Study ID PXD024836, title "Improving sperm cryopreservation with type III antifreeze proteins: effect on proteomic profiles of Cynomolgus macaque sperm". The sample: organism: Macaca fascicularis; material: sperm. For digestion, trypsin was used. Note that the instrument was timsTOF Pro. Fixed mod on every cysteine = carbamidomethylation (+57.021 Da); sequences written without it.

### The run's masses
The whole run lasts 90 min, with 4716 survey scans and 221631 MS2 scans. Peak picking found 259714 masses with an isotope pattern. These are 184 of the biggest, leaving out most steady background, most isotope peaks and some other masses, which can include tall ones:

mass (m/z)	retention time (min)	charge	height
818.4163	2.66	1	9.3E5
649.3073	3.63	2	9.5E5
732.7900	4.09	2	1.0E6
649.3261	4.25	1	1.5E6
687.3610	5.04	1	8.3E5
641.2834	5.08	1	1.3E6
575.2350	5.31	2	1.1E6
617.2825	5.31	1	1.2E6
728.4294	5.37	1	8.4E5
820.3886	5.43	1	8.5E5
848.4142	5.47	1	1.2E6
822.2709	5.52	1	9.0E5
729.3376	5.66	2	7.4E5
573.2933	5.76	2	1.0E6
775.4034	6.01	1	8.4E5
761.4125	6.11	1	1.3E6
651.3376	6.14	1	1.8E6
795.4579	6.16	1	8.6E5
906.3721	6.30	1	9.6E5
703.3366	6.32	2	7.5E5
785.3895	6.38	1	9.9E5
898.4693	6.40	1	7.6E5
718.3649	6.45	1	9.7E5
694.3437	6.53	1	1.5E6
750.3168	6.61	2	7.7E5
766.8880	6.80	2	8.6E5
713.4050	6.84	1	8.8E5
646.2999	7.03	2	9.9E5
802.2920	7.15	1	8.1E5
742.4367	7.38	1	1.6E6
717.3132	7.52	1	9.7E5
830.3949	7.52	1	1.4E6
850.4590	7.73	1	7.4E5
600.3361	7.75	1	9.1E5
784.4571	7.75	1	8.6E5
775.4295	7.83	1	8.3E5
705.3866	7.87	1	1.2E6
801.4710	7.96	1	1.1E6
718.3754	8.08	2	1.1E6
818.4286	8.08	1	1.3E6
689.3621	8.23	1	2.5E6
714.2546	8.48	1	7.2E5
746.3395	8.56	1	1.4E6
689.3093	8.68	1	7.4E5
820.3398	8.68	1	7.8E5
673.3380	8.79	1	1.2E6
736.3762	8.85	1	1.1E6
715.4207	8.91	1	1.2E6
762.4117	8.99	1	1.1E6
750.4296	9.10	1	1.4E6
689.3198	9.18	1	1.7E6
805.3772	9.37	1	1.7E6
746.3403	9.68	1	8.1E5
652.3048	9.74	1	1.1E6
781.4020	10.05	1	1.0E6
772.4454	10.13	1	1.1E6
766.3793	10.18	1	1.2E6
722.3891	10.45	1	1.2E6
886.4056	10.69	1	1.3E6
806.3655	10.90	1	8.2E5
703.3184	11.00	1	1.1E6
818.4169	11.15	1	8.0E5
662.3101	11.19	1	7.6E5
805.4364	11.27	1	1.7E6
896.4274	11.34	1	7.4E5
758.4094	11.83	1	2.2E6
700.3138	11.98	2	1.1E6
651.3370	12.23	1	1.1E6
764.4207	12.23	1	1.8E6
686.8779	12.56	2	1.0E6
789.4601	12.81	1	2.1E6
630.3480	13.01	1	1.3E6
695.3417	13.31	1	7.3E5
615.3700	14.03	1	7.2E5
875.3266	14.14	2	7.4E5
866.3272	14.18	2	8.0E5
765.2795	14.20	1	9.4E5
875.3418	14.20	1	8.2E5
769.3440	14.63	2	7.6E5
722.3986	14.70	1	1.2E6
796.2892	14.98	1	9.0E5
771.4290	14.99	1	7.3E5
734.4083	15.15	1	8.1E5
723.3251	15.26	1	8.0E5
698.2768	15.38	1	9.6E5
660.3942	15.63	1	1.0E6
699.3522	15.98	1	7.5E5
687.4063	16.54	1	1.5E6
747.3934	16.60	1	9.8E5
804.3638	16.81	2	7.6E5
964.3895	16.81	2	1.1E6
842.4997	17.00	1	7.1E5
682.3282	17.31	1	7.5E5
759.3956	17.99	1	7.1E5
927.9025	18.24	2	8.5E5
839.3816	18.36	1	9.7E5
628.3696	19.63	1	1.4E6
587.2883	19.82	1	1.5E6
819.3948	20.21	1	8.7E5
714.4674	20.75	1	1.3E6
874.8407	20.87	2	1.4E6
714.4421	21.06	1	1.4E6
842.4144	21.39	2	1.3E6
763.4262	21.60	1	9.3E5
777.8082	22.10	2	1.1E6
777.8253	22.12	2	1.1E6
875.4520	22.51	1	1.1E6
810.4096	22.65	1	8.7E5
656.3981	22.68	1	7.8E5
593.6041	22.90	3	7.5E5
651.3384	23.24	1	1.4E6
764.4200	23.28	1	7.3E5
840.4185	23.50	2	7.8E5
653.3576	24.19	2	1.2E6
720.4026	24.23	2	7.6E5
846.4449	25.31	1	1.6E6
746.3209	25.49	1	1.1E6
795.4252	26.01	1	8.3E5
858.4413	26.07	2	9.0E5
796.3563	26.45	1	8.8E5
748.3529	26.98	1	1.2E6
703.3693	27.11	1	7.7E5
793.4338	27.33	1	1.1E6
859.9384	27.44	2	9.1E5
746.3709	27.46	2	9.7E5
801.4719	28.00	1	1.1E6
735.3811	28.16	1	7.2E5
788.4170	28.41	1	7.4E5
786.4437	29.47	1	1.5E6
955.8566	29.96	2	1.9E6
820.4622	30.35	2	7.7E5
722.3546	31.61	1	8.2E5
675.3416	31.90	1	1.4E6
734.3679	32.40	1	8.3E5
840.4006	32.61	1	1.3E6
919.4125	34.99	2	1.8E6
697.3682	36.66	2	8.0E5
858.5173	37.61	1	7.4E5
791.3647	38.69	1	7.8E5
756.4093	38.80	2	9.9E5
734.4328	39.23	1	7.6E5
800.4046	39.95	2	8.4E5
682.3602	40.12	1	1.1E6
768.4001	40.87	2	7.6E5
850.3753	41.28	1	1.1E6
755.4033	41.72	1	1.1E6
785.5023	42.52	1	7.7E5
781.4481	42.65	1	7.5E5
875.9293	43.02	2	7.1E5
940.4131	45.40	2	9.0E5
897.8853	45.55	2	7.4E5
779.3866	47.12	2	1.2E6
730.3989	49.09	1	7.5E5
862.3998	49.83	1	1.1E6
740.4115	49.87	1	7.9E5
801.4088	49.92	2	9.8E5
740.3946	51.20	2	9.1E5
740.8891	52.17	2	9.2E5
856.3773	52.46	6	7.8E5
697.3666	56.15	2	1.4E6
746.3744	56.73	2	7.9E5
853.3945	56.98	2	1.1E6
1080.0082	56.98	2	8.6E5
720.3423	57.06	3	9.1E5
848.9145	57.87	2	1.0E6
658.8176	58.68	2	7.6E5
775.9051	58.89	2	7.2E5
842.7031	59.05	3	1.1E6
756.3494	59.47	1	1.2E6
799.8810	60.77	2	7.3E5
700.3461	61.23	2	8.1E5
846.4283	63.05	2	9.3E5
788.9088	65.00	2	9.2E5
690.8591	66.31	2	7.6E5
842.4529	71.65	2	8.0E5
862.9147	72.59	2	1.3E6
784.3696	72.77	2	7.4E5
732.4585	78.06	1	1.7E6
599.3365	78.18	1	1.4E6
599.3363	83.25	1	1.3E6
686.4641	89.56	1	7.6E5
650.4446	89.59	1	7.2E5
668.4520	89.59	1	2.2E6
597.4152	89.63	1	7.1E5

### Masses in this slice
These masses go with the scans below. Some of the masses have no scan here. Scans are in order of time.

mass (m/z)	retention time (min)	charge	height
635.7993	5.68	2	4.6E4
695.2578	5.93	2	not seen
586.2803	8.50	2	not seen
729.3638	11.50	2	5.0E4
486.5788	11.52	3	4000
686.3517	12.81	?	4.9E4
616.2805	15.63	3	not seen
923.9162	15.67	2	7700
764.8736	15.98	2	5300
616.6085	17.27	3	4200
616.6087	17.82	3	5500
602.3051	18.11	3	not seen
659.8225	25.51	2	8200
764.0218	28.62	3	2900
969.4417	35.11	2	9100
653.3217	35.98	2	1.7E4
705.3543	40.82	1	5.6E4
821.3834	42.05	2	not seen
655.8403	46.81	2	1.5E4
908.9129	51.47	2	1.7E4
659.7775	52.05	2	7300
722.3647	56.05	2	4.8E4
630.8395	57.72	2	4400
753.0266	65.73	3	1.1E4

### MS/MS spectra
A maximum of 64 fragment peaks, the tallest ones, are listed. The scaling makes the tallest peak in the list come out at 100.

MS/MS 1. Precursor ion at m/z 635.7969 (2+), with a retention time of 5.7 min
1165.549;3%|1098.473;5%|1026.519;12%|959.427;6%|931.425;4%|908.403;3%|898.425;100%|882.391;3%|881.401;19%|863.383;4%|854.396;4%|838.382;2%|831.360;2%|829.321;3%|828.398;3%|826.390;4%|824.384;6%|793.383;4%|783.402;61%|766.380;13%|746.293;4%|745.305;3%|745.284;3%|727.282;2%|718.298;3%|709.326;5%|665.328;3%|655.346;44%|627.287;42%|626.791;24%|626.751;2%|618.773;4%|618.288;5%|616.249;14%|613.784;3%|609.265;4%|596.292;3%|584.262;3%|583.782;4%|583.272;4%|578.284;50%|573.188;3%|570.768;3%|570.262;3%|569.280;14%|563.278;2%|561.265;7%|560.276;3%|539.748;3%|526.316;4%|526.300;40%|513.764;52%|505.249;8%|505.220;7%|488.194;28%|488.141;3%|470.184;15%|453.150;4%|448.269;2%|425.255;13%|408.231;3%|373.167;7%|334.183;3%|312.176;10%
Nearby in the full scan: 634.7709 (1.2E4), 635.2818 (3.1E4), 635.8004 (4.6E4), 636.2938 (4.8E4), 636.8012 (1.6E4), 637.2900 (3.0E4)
Annotated peaks: 898.43 [y7]; 783.40 [y6]; 513.76 [y8(2+)]; 578.28 [y9(2+)]; 655.35 [y5]; 627.29 [parent-17(2+)]; 526.30 [y4]; 488.19 [b4]; 626.79 [parent-18(2+)]; 881.40 [y7-17]; 470.18 [b4-18]; 616.25 [b5]; 569.28 [y9-18(2+)]; 766.38 [y6-17]; 425.26 [y3]; 1026.52 [y8]; 312.18 [y2]; 505.25 [y8-17(2+)]; 373.17 [b3]; 959.43 [b8]; 931.43 [a8]; 829.32 [b7-17]; 745.28 [b6]; 408.23 [y3-17]; 727.28 [b6-18]
First choice: DEKDQETLHR, 0.99

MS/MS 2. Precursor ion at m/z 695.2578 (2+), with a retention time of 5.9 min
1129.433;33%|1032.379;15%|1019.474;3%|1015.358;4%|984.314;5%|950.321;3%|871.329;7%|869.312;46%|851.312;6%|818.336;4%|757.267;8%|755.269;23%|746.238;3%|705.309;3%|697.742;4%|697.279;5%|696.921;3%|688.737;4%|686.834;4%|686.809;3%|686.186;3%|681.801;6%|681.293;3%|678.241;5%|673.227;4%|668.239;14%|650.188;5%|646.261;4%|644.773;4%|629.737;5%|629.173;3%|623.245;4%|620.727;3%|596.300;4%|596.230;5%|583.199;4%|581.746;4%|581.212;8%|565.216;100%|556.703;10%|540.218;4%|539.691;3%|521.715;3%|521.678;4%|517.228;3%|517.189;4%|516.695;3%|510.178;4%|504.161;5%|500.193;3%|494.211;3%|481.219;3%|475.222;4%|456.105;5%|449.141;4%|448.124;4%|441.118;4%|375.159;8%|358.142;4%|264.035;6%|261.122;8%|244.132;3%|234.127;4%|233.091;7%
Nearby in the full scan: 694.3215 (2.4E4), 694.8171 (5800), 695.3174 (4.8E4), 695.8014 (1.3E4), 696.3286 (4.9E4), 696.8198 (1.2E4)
Annotated peaks: 565.22 [y9(2+)]; 869.31 [y7]; 1129.43 [y9]; 755.27 [y6]; 1032.38 [y8]; 668.24 [y5]; 556.70 [y9-17(2+)]; 261.12 [PY internal]; 581.21 [y4]; 233.09 [a2]; 851.31 [y7-18]; 629.74 [y10(2+)]; 358.14 [b3]; 1015.36 [y8-17]; 449.14 [NSSC internal]; 620.73 [y10-18(2+)]; 516.70 [y8(2+)]; 244.13 [y2-17]
First choice: MEPYNSSCCNK, 0.99

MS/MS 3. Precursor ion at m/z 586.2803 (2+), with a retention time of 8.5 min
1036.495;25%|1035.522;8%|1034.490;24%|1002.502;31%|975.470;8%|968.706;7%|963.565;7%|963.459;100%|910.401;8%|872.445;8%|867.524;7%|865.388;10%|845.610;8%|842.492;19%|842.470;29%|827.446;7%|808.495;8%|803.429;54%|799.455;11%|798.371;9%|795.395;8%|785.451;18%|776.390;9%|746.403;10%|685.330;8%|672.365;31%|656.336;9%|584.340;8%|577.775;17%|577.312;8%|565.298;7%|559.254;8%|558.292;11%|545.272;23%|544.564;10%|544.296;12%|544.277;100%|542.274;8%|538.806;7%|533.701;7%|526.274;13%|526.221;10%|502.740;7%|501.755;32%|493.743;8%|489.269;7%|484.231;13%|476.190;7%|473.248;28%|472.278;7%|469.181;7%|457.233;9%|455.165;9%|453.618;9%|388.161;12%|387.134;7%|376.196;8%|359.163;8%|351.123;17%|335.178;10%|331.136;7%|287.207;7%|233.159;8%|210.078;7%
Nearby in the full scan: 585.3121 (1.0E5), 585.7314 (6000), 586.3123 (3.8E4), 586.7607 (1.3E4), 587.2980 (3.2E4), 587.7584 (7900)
Annotated peaks: 963.46 [y9]; 803.43 [y8]; 672.37 [y6-17]; 1034.49 [y10]; 577.78 [parent-17(2+)]; 351.12 [b3-18]; 746.40 [y7]; 376.20 [y3]; 910.40 [b9]; 584.34 [y5-18]; 359.16 [y3-17]; 489.27 [y4]
First choice: HACGGSLLNSR, 0.99

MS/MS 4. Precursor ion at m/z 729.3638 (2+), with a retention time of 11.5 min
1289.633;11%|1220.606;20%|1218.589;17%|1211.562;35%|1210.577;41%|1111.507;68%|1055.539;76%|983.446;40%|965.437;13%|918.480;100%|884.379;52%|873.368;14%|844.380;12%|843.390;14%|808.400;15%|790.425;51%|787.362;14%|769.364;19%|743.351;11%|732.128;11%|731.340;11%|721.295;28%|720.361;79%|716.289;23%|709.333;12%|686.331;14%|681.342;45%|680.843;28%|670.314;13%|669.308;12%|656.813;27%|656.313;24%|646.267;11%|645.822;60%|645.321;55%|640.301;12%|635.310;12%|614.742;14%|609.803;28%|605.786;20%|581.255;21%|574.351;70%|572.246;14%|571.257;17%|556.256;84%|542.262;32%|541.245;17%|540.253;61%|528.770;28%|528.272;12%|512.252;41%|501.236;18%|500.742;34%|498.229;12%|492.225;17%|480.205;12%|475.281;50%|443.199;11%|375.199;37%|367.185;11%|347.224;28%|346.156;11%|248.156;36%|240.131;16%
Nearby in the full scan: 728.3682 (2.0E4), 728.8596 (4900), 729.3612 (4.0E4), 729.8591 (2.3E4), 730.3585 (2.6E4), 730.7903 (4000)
Annotated peaks: 918.48 [y8]; 556.26 [b10(2+)]; 720.36 [parent-18(2+)]; 1055.54 [y9]; 574.35 [y5]; 1111.51 [b10]; 540.25 [b5]; 645.82 [y11(2+) isotope]; 645.32 [y11(2+)]; 884.38 [b8]; 790.43 [y7]; 475.28 [y4]; 681.34 [y12(2+) isotope]; 512.25 [a5]; 1210.58 [b11]; 983.45 [b9]; 248.16 [y2]; 609.80 [y10(2+)]; 680.84 [y12(2+)]; 347.22 [y3]; 656.81 [b12(2+) isotope]; 656.31 [b12(2+)]; 605.79 [b11(2+)]; 769.36 [b7]; 1218.59 [y10]; 492.23 [b9(2+)]; 240.13 [b3]; 965.44 [b9-18]; 528.27 [y9(2+)]; 1289.63 [y11]; 443.20 [AAYH internal]
First choice: PAAYHQTDVQVTK, 0.99

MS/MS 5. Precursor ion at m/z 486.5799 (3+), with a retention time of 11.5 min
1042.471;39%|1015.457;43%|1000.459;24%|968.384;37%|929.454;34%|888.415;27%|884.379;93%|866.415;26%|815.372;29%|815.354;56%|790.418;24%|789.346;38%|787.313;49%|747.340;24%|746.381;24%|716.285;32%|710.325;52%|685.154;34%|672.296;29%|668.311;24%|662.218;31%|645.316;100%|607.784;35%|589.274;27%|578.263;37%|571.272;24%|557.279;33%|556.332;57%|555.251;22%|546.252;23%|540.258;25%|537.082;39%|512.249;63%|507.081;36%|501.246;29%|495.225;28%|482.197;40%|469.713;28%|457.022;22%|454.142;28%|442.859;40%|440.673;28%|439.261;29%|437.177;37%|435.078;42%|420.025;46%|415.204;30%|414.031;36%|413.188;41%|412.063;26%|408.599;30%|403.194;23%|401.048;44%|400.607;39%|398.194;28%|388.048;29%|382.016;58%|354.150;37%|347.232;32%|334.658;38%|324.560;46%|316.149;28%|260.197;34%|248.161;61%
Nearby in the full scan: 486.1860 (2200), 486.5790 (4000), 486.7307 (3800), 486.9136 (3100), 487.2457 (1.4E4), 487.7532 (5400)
Same neutral mass as scan 4, at another charge and at about the same time. Recurring here: scan 4's b5, b8, y2, y3, y7 and y11(2+).
Annotated peaks: 645.32 [y11(2+)]; 884.38 [b8]; 248.16 [y2]; 556.33 [y5-18]; 334.66 [b6(2+)]; 347.23 [y3]; 540.26 [b5]; 668.31 [b6]; 790.42 [y7]; 403.19 [b4]
First choice: PAAYHQTDVQVTK, 0.98

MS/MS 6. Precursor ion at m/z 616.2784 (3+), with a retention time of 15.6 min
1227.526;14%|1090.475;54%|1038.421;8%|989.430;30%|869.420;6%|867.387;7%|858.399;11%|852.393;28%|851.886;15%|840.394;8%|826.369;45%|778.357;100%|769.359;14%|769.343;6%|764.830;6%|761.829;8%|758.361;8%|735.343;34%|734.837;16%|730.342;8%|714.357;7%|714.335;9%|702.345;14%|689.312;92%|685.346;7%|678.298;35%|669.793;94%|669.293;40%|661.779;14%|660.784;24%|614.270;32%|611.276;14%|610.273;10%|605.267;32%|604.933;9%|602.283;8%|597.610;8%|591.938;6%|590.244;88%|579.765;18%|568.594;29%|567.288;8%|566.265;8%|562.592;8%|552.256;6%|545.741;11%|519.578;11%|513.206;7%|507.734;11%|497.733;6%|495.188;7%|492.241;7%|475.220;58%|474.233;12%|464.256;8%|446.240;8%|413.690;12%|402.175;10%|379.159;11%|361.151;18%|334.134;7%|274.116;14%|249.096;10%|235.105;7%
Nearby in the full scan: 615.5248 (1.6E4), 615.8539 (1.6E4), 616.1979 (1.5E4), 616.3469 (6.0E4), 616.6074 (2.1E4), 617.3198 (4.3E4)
Annotated peaks: 778.36 [y13(2+)]; 689.31 [y6]; 590.24 [y5]; 475.22 [y4]; 1090.48 [y9]; 826.37 [y7]; 669.29 [y11-18(2+)]; 678.30 [y11(2+)]; 614.27 [y10(2+)]; 605.27 [y10-18(2+)]; 989.43 [y8]; 852.39 [y14(2+) isotope]; 579.77 [b10(2+)]; 734.84 [y12(2+)]; 851.89 [y14(2+)]; 274.12 [b3-18]; 1227.53 [y10]; 413.69 [y7(2+)]; 474.23 [b5-18]; 545.74 [y9(2+)]; 858.40 [b8]; 379.16 [b4]; 610.27 [parent-18(3+)]; 402.18 [HTY internal]; 840.39 [b8-18]; 602.28 [b6-18]; 235.11 [SF internal]; 492.24 [b5]; 769.34 [y13-18(2+)]
First choice: GSFSIQHTYHVDANDR, 0.99

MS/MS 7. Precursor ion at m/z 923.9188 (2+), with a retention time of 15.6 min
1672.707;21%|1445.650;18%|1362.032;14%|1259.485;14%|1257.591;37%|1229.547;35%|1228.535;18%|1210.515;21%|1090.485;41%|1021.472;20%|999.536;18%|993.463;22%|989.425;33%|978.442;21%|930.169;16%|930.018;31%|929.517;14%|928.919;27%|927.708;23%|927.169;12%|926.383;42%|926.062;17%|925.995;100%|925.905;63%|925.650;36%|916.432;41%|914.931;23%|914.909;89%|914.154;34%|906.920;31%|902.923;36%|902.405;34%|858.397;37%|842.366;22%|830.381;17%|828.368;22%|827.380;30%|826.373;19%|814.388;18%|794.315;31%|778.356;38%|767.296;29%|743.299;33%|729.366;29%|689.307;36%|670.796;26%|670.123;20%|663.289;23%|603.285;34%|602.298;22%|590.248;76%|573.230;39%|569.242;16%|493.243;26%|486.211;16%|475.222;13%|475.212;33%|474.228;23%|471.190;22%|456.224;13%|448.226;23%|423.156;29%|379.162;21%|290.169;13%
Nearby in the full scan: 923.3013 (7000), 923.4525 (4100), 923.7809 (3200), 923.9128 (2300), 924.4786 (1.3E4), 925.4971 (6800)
Same neutral mass as scan 6, in a different charge state and at about the same time. Recurring here: scan 6's b8, y4, y5, y6, y7, y8, y9 and y13(2+).
Annotated peaks: 590.25 [y5]; 1090.49 [y9]; 573.23 [y5-17]; 778.36 [y13(2+)]; 1257.59 [b11]; 858.40 [b8]; 689.31 [y6]; 603.29 [b6-17]; 989.43 [y8]; 474.23 [b5-18]; 914.93 [parent-18(2+)]; 602.30 [b6-18]; 828.37 [b15-17(2+)]; 1210.52 [y10-17]; 379.16 [b4]; 1672.71 [b15]; 1021.47 [b9]; 826.37 [y7]; 486.21 [y8-18(2+)]; 475.22 [y4]
First choice: GSFSIQHTYHVDANDR, 0.99

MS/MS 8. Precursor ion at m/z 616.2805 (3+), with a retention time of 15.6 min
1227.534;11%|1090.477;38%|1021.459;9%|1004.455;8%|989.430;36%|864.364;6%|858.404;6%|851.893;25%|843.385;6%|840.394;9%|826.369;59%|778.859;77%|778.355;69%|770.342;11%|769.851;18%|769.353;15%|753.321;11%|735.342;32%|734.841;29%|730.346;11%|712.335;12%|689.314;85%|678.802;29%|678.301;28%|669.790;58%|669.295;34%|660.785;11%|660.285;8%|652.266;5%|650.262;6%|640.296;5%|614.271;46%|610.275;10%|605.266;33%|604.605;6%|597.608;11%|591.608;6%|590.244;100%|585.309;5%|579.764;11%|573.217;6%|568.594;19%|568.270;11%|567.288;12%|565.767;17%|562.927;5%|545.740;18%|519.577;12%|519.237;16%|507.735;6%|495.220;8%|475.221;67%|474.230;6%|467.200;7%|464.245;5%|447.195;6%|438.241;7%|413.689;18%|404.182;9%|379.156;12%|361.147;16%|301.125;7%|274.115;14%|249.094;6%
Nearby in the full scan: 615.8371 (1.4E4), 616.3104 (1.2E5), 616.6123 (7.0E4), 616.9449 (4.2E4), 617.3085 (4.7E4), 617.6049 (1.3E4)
The same neutral mass as scan 7, at another charge and at about the same time. The peaks in common include scan 7's b9, y4, y5, y6, y7, y8, y9 and y13(2+).
Annotated peaks: 590.24 [y5]; 689.31 [y6]; 778.86 [y13(2+) isotope]; 778.36 [y13(2+)]; 475.22 [y4]; 826.37 [y7]; 669.79 [y11-17(2+)]; 614.27 [y10(2+)]; 1090.48 [y9]; 989.43 [y8]; 669.30 [y11-18(2+)]; 605.27 [y10-18(2+)]; 735.34 [y12(2+) isotope]; 734.84 [y12(2+)]; 678.80 [y11(2+) isotope]; 678.30 [y11(2+)]; 851.89 [y14(2+)]; 545.74 [y9(2+)]; 769.85 [y13-17(2+)]; 413.69 [y7(2+)]; 361.15 [b4-18]; 519.24 [y13(3+)]; 769.35 [y13-18(2+)]; 274.12 [b3-18]; 379.16 [b4]; 579.76 [b10(2+)]; 770.34 [b14-18(2+)]; 1227.53 [y10]; 610.28 [parent-18(3+)]; 404.18 [y3]; 840.39 [b8-18]; 1021.46 [b9]; 495.22 [y8(2+)]; 301.13 [YH internal]; 843.39 [y14-17(2+)]; 573.22 [y5-17]; 474.23 [b5-18]; 858.40 [b8]
First choice: GSFSIQHTYHVDANDR, 0.99

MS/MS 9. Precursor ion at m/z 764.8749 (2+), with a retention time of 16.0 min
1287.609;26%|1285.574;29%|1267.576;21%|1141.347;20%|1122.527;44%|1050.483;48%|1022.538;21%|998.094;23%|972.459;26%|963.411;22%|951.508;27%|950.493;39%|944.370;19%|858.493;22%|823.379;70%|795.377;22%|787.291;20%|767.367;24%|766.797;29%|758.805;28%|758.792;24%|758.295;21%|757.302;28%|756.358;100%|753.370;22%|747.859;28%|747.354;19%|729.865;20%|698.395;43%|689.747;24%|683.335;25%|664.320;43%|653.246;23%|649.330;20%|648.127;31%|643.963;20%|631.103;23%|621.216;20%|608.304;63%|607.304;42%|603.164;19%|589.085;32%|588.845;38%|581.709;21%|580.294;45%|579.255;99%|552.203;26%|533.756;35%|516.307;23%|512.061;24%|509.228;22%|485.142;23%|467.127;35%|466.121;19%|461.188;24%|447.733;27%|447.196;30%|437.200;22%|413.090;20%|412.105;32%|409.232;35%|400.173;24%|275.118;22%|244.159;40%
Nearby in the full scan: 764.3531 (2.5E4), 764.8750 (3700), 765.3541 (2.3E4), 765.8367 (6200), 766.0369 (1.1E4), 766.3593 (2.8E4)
Annotated peaks: 756.36 [parent-17(2+)]; 579.26 [b7]; 823.38 [b9]; 608.30 [y11(2+)]; 1122.53 [b12]; 607.30 [y5]; 244.16 [y2]; 950.49 [y8]; 1285.57 [b13]; 1267.58 [b13-18]
First choice: AGGQGHAMIVEAYPK, 0.65; another sequence or form, 0.35

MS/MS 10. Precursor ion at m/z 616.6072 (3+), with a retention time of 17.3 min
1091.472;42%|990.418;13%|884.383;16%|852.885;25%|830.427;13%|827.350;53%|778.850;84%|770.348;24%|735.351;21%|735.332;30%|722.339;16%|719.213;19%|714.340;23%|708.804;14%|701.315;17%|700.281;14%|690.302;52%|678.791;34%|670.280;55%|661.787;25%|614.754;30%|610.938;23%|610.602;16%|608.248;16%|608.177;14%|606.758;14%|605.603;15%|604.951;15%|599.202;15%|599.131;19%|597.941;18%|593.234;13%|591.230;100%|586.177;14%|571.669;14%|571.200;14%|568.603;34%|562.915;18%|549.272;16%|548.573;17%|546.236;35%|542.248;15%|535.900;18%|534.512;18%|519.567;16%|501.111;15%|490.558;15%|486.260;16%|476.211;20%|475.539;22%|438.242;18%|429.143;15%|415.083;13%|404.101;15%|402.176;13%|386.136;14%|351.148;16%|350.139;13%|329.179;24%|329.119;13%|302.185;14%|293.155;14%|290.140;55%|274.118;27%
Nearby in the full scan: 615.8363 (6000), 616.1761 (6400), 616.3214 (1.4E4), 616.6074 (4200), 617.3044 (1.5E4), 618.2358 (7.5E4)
Relative to scan 7, the neutral mass is about 0.98 Da heavier. Shifted by that mass: scan 7's y4 to 476.21, y5 to 591.23, y7 to 827.35, y8 to 990.42, y9 to 1091.47.
Annotated peaks: 591.23 [y5]; 778.85 [y13(2+)]; 670.28 [y11-17(2+)]; 290.14 [y2]; 827.35 [y7]; 690.30 [y6]; 1091.47 [y9]; 546.24 [y9(2+)]; 678.79 [y11(2+)]; 614.75 [y10(2+)]; 274.12 [b3-18]; 329.18 [SIQ internal]; 770.35 [y13-17(2+)]; 610.94 [parent-17(3+)]; 735.35 [y12(2+)]; 476.21 [y4]; 519.57 [y13(3+)]; 610.60 [parent-18(3+)]; 722.34 [b13(2+)]; 402.18 [HTY internal]; 990.42 [y8]
First choice: GSFSIQHTYHVDAN(deam)DR, 0.99

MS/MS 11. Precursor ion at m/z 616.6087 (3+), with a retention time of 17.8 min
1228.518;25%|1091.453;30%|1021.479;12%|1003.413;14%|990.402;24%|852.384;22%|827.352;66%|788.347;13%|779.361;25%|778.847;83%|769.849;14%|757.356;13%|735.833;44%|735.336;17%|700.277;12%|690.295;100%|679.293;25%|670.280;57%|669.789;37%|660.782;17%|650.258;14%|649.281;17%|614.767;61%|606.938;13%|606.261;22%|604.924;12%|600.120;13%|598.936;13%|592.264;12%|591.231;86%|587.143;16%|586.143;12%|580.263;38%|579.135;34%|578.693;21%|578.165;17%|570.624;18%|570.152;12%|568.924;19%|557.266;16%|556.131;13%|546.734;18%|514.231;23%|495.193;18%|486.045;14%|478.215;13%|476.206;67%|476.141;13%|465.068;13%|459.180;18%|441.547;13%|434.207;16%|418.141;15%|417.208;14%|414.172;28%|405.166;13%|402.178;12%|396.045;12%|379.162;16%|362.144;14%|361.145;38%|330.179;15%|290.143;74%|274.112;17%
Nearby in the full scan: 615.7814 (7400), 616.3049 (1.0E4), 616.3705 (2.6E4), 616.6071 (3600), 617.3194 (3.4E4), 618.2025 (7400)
Same precursor as scan 10. The peaks in common include that scan's y5, y6, y7, y8, y9, y10(2+), y12(2+) and y13(2+).
Annotated peaks: 690.30 [y6]; 591.23 [y5]; 778.85 [y13(2+)]; 290.14 [y2]; 476.21 [y4]; 827.35 [y7]; 614.77 [y10(2+)]; 670.28 [y11-17(2+)]; 361.15 [b4-18]; 669.79 [y11-18(2+)]; 1091.45 [y9]; 1228.52 [y10]; 990.40 [y8]; 852.38 [y14(2+)]; 606.26 [y10-17(2+)]; 459.18 [y4-17]; 274.11 [b3-18]; 735.34 [y12(2+)]; 379.16 [b4]; 769.85 [y13-18(2+)]; 405.17 [y3]; 757.36 [b7]; 1021.48 [b9]
First choice: GSFSIQHTYHVDAN(deam)DR, 0.99

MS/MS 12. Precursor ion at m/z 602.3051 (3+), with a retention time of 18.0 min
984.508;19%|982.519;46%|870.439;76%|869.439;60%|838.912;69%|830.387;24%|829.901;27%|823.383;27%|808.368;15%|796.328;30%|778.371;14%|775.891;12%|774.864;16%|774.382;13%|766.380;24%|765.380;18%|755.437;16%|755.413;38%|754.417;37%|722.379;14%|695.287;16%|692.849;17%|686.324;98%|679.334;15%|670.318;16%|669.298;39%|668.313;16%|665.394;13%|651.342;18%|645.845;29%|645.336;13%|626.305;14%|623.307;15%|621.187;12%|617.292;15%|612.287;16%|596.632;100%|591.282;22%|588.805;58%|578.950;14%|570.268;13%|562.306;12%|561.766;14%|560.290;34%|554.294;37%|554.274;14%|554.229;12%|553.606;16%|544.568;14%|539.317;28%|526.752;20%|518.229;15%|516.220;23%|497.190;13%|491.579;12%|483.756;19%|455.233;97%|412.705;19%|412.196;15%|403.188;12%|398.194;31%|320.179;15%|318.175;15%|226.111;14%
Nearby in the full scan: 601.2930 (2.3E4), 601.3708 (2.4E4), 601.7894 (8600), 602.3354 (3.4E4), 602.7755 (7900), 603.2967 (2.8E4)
Annotated peaks: 596.63 [parent-17(3+)]; 686.32 [b6]; 455.23 [y4]; 838.91 [y15(2+)]; 869.44 [y8]; 588.81 [y11(2+)]; 982.52 [y9]; 669.30 [b6-17]; 754.42 [y7]; 554.29 [y5]; 560.29 [y10(2+)]; 829.90 [b15(2+)]; 823.38 [b7]; 830.39 [y15-17(2+)]; 516.22 [b4]; 765.38 [y14-18(2+)]; 668.31 [b6-18]; 612.29 [b5-17]; 617.29 [b11-18(2+)]; 318.18 [y3]; 412.20 [b7(2+)]; 626.31 [b11(2+)]; 645.34 [y12(2+)]; 774.38 [y14(2+)]; 403.19 [b7-18(2+)]
First choice: KEEELGHLDSLVHGNK, 0.99

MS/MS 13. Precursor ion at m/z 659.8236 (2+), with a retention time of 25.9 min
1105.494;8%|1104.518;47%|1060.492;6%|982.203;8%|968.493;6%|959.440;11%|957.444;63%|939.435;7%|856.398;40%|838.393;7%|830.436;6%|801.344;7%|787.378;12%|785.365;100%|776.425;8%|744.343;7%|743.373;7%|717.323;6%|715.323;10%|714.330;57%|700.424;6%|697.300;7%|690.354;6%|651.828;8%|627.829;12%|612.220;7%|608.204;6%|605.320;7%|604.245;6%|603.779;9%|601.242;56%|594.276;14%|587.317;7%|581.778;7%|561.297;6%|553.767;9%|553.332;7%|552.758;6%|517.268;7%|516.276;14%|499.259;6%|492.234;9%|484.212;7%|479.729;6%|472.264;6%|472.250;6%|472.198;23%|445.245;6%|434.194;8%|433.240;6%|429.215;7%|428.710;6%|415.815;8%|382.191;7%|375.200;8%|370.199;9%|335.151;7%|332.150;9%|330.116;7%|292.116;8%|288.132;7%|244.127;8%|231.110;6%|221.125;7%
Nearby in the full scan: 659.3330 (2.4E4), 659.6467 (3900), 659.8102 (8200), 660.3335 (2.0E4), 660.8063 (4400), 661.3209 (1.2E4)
Annotated peaks: 785.37 [y6]; 957.44 [y8]; 714.33 [y5]; 601.24 [y4]; 1104.52 [y9]; 856.40 [y7]; 472.20 [y3]; 594.28 [y10-18(2+)]; 516.28 [b5-18]; 244.13 [TAA internal]; 697.30 [y5-17]; 587.32 [b6-18]; 838.39 [y7-18]; 605.32 [b6]; 939.44 [y8-18]; 335.15 [y2]; 552.76 [y9(2+)]; 445.25 [b4-18]; 428.71 [y7(2+)]
First choice: LTFTAALEHCR, 0.99

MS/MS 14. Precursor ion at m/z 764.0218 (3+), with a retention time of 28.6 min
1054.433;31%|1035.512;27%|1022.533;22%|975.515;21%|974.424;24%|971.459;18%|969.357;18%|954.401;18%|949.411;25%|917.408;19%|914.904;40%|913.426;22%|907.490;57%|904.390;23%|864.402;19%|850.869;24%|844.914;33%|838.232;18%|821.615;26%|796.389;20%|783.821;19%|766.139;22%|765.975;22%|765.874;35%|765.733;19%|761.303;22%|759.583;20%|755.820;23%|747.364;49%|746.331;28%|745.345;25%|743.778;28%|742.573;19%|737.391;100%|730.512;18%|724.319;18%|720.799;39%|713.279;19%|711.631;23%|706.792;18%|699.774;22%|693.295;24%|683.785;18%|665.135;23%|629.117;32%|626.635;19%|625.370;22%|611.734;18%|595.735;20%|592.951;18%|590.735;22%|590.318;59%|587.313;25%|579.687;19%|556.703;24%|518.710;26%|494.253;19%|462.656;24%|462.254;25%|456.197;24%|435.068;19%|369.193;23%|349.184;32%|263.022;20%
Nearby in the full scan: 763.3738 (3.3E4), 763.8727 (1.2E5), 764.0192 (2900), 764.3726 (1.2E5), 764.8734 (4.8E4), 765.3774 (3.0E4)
Annotated peaks: 737.39 [y6]; 590.32 [y5]; 907.49 [y8]; 914.90 [b18(2+)]; 720.80 [b15(2+)]; 349.18 [y3]; 1054.43 [b11]; 518.71 [b11-18(2+)]; 462.25 [y4]; 949.41 [b10-18]; 850.87 [b17(2+)]; 974.42 [y18(2+)]; 369.19 [y6(2+)]; 971.46 [b19(2+)]; 724.32 [b7]; 683.79 [b14-17(2+)]
First choice: TAAVDHEADGSTNNGIFQISSR, 0.90

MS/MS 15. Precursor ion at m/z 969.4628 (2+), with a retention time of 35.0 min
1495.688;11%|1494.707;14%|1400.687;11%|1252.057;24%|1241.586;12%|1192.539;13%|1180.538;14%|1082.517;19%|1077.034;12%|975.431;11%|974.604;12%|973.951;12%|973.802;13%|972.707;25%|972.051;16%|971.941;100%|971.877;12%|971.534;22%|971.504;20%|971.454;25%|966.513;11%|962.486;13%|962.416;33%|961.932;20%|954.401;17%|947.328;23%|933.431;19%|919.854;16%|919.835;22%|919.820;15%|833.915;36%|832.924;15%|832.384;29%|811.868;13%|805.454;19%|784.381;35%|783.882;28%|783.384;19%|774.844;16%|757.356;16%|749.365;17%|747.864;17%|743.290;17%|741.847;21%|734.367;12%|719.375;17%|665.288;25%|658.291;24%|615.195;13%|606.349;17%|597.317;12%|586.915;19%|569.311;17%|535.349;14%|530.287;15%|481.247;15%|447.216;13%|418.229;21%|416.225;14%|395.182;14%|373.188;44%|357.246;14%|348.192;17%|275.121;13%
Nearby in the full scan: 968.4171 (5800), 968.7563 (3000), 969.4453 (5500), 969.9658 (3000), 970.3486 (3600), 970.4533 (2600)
Annotated peaks: 373.19 [b3]; 784.38 [y14(2+) 2nd isotope]; 832.38 [y7]; 783.88 [y14(2+) isotope]; 1082.52 [y9]; 783.38 [y14(2+)]; 747.86 [y13(2+)]; 757.36 [b7]; 832.92 [y15(2+)]; 1494.71 [y13]; 357.25 [y3]
First choice: CIVAPDTVIHCEGEPIK, 0.80; another sequence or form, 0.20

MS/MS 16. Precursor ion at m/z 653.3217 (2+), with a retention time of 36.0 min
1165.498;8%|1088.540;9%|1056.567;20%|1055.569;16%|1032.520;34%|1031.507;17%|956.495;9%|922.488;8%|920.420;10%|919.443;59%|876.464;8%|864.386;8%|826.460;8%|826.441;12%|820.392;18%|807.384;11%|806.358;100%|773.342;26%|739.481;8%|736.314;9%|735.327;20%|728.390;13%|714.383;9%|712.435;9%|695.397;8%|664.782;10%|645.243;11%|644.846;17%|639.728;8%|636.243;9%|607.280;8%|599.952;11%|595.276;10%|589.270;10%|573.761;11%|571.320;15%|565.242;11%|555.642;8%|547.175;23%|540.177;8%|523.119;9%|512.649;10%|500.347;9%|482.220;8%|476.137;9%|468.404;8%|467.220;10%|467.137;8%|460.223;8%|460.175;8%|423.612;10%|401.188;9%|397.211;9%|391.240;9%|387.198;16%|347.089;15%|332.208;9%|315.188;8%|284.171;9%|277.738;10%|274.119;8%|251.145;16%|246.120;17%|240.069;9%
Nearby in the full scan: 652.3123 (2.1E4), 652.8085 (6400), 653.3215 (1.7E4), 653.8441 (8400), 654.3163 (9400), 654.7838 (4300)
Annotated peaks: 806.36 [y7]; 919.44 [y8]; 1032.52 [y9]; 735.33 [y6]; 246.12 [a2]; 387.20 [b3]; 571.32 [b5]; 476.14 [ECGE internal]; 274.12 [b2]; 460.22 [y8(2+)]
First choice: LCIIAECGELK, 0.90

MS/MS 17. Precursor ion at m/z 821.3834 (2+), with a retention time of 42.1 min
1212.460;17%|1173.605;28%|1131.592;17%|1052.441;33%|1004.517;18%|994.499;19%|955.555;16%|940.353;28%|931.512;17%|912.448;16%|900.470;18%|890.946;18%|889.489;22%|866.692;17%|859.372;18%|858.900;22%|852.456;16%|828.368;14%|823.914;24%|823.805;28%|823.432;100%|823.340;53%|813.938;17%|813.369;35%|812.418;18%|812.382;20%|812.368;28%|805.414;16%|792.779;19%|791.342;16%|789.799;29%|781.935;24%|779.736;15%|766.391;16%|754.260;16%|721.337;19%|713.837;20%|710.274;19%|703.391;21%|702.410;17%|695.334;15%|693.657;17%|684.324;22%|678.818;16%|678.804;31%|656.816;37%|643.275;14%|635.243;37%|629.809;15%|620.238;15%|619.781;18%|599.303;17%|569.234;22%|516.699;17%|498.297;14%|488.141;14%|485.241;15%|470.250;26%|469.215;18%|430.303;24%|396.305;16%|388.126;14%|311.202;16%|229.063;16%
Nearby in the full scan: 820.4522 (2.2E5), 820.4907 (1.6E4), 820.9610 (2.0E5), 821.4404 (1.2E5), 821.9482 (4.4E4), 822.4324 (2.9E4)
Annotated peaks: 635.24 [b11(2+)]; 656.82 [y11(2+)]; 1052.44 [b9]; 430.30 [y4]; 889.49 [y7]; 812.38 [parent-18(2+)]; 721.34 [y12(2+)]; 1004.52 [y8]; 1212.46 [b10]; 620.24 [b6-18]
First choice: AEEGNHDWICGILK, 0.99

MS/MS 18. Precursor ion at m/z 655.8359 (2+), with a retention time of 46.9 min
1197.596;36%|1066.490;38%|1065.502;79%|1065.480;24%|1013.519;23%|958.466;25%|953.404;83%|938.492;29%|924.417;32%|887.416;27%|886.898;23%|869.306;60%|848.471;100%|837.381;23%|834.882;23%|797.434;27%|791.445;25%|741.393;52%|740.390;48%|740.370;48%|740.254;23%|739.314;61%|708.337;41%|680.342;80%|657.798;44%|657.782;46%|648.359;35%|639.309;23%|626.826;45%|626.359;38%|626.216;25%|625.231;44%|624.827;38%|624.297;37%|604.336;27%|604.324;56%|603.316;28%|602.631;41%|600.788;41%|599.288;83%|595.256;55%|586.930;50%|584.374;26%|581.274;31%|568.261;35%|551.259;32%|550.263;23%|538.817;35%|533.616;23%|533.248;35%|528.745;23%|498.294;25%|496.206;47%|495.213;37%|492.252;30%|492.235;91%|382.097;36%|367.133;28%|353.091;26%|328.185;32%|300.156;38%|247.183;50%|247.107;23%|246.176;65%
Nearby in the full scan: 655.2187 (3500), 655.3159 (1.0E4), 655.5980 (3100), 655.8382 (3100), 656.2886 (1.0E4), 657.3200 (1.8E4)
Annotated peaks: 599.29 [y10(2+)]; 680.34 [a6]; 1065.50 [b9]; 246.18 [y2]; 740.39 [y6]; 708.34 [b6]; 1197.60 [y10]; 533.25 [b9(2+)]; 328.19 [b3]; 492.25 [y8(2+)]; 837.38 [b7]
First choice: IVDGWHEIDVK, 0.98

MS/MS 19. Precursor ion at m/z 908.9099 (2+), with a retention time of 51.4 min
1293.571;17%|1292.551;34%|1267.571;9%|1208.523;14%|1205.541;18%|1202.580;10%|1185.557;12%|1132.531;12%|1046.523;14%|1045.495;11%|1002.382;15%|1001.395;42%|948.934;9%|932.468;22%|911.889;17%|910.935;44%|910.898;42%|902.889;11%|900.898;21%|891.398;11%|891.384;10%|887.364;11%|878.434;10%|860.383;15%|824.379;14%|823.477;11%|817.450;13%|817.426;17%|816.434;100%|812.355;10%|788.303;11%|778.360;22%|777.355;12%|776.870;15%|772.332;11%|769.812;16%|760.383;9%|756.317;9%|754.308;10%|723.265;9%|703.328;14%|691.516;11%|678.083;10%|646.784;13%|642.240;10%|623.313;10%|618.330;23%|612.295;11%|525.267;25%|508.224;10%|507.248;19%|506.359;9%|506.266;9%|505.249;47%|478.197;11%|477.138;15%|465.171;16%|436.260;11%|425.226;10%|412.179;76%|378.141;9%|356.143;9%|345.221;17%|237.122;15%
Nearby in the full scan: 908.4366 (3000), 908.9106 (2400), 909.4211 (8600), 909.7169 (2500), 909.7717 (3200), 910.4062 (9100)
Annotated peaks: 816.43 [y7]; 412.18 [b3]; 505.25 [y4]; 1001.40 [b8]; 1292.55 [y11]; 525.27 [b4]; 618.33 [y5]; 507.25 [b4-18]; 1205.54 [y10]; 345.22 [y3]; 477.14 [SCND internal]; 776.87 [y13(2+)]; 237.12 [a2]; 703.33 [y12(2+)]; 646.78 [y11(2+)]; 772.33 [b6]; 1045.50 [y9]; 612.30 [b5]; 754.31 [b6-18]
First choice: TYFLSCNDPTICLGR, 0.99

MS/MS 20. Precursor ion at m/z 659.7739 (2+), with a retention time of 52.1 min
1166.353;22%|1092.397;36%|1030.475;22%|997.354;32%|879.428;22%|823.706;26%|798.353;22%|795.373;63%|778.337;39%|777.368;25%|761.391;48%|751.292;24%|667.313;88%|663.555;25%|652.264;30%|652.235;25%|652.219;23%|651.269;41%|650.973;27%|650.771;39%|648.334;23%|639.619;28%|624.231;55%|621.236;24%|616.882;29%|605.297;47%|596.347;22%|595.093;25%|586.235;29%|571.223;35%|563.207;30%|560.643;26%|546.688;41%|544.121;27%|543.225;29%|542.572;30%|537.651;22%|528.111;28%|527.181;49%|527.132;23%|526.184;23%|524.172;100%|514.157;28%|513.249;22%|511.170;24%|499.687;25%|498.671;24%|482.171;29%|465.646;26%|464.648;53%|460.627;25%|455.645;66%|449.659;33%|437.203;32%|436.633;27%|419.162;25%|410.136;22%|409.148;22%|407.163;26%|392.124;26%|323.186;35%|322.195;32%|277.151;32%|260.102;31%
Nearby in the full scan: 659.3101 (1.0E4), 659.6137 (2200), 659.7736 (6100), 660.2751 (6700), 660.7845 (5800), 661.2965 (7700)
Annotated peaks: none
First choice: no peptide assigned

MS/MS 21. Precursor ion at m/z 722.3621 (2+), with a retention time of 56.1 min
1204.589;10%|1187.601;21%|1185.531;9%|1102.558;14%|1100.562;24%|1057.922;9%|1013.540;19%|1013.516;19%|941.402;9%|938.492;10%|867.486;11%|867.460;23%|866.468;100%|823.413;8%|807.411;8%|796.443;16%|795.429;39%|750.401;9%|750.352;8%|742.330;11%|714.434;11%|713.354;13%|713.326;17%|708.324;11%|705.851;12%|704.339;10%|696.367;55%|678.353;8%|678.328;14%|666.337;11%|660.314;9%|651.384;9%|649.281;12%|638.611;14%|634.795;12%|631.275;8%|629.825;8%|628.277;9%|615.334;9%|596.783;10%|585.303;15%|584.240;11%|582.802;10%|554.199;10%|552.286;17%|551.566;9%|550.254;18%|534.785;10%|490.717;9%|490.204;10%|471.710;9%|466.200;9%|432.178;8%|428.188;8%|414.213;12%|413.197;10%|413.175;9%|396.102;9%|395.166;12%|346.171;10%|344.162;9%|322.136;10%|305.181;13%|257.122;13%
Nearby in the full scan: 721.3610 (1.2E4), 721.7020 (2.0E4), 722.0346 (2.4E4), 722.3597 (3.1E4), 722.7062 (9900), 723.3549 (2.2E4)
Annotated peaks: 866.47 [y7]; 696.37 [y5]; 795.43 [y6]; 1100.56 [y9]; 1187.60 [y10]; 1013.54 [y8]; 585.30 [y10-18(2+)]; 678.33 [y13-17(2+)]; 257.12 [b4]; 713.35 [parent-18(2+)]; 649.28 [b8]; 322.14 [SSF internal]; 344.16 [b5]; 413.18 [b6-18]; 629.83 [y11(2+)]; 678.35 [y5-18]; 631.28 [b8-18]
First choice: AGGASSFAVYSLWK, 0.99

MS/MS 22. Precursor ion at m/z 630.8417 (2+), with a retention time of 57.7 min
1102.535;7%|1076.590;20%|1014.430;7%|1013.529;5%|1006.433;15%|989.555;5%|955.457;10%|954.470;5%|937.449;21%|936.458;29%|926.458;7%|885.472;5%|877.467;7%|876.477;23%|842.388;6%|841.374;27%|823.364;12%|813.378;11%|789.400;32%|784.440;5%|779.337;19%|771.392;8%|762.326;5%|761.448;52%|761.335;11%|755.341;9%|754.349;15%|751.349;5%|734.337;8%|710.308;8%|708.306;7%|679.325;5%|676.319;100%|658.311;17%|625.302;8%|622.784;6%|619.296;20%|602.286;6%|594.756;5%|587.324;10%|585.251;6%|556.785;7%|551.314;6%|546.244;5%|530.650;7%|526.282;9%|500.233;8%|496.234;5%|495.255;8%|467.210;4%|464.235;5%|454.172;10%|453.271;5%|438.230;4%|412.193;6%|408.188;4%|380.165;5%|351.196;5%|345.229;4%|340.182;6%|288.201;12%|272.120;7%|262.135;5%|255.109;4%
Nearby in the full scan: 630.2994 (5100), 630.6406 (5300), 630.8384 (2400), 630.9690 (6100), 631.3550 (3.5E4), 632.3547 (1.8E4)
Annotated peaks: 761.45 [y7]; 876.48 [y8]; 1076.59 [y10]; 587.32 [y11(2+)]; 500.23 [b5]; 272.12 [b3]; 551.31 [y5]; 351.20 [y3]; 989.56 [y9]; 438.23 [y4]
First choice: SPSLDPLLSGFK, 0.99

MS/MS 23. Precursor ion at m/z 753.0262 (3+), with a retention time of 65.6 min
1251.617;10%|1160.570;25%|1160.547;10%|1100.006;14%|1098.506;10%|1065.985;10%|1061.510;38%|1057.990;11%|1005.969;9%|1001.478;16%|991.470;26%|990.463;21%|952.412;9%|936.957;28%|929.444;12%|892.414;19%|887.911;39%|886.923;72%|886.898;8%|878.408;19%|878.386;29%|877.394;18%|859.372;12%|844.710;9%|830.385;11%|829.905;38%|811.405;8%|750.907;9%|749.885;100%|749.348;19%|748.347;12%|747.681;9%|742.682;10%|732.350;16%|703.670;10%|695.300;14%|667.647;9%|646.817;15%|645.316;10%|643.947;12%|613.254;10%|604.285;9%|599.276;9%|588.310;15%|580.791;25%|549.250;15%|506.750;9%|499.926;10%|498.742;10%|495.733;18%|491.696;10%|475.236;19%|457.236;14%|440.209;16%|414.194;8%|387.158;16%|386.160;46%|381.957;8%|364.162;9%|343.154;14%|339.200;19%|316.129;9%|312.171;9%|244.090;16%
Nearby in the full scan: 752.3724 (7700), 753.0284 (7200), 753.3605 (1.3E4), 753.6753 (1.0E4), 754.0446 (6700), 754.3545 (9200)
Annotated peaks: 749.89 [y12(2+)]; 886.92 [y14(2+)]; 386.16 [b4]; 1061.51 [y8]; 829.91 [y13(2+)]; 991.47 [y7 isotope]; 1160.57 [y9]; 580.79 [y9(2+)]; 990.46 [y7]; 475.24 [y3]; 878.41 [y14-17(2+)]; 339.20 [PLQ internal]; 495.73 [y7(2+)]; 877.39 [y6]; 244.09 [NE internal]; 588.31 [y4]; 748.35 [y5]; 859.37 [y6-18]; 1057.99 [y17(2+)]; 599.28 [b6]; 312.17 [y2]; 952.41 [b9-17]; 414.19 [ANEV internal]
First choice: AANEVNCPLQVALECLYHR, 0.99

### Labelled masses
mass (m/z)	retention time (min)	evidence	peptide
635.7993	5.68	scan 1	DEKDQETLHR
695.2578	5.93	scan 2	MEPYNSSCCNK
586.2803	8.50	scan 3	HACGGSLLNSR
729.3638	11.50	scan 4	PAAYHQTDVQVTK
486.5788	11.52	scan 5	PAAYHQTDVQVTK
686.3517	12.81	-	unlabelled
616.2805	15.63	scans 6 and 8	GSFSIQHTYHVDANDR
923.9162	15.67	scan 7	GSFSIQHTYHVDANDR
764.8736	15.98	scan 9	AGGQGHAMIVEAYPK (uncertain)
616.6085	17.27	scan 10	GSFSIQHTYHVDAN(deam)DR
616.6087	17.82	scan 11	GSFSIQHTYHVDAN(deam)DR
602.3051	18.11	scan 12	KEEELGHLDSLVHGNK
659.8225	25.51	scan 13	LTFTAALEHCR
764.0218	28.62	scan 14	TAAVDHEADGSTNNGIFQISSR
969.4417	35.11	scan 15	CIVAPDTVIHCEGEPIK (uncertain)
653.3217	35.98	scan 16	LCIIAECGELK
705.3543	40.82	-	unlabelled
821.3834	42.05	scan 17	AEEGNHDWICGILK
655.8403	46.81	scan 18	IVDGWHEIDVK
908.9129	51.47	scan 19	TYFLSCNDPTICLGR
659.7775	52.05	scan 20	unlabelled
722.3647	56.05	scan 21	AGGASSFAVYSLWK
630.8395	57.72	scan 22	SPSLDPLLSGFK
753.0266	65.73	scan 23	AANEVNCPLQVALECLYHR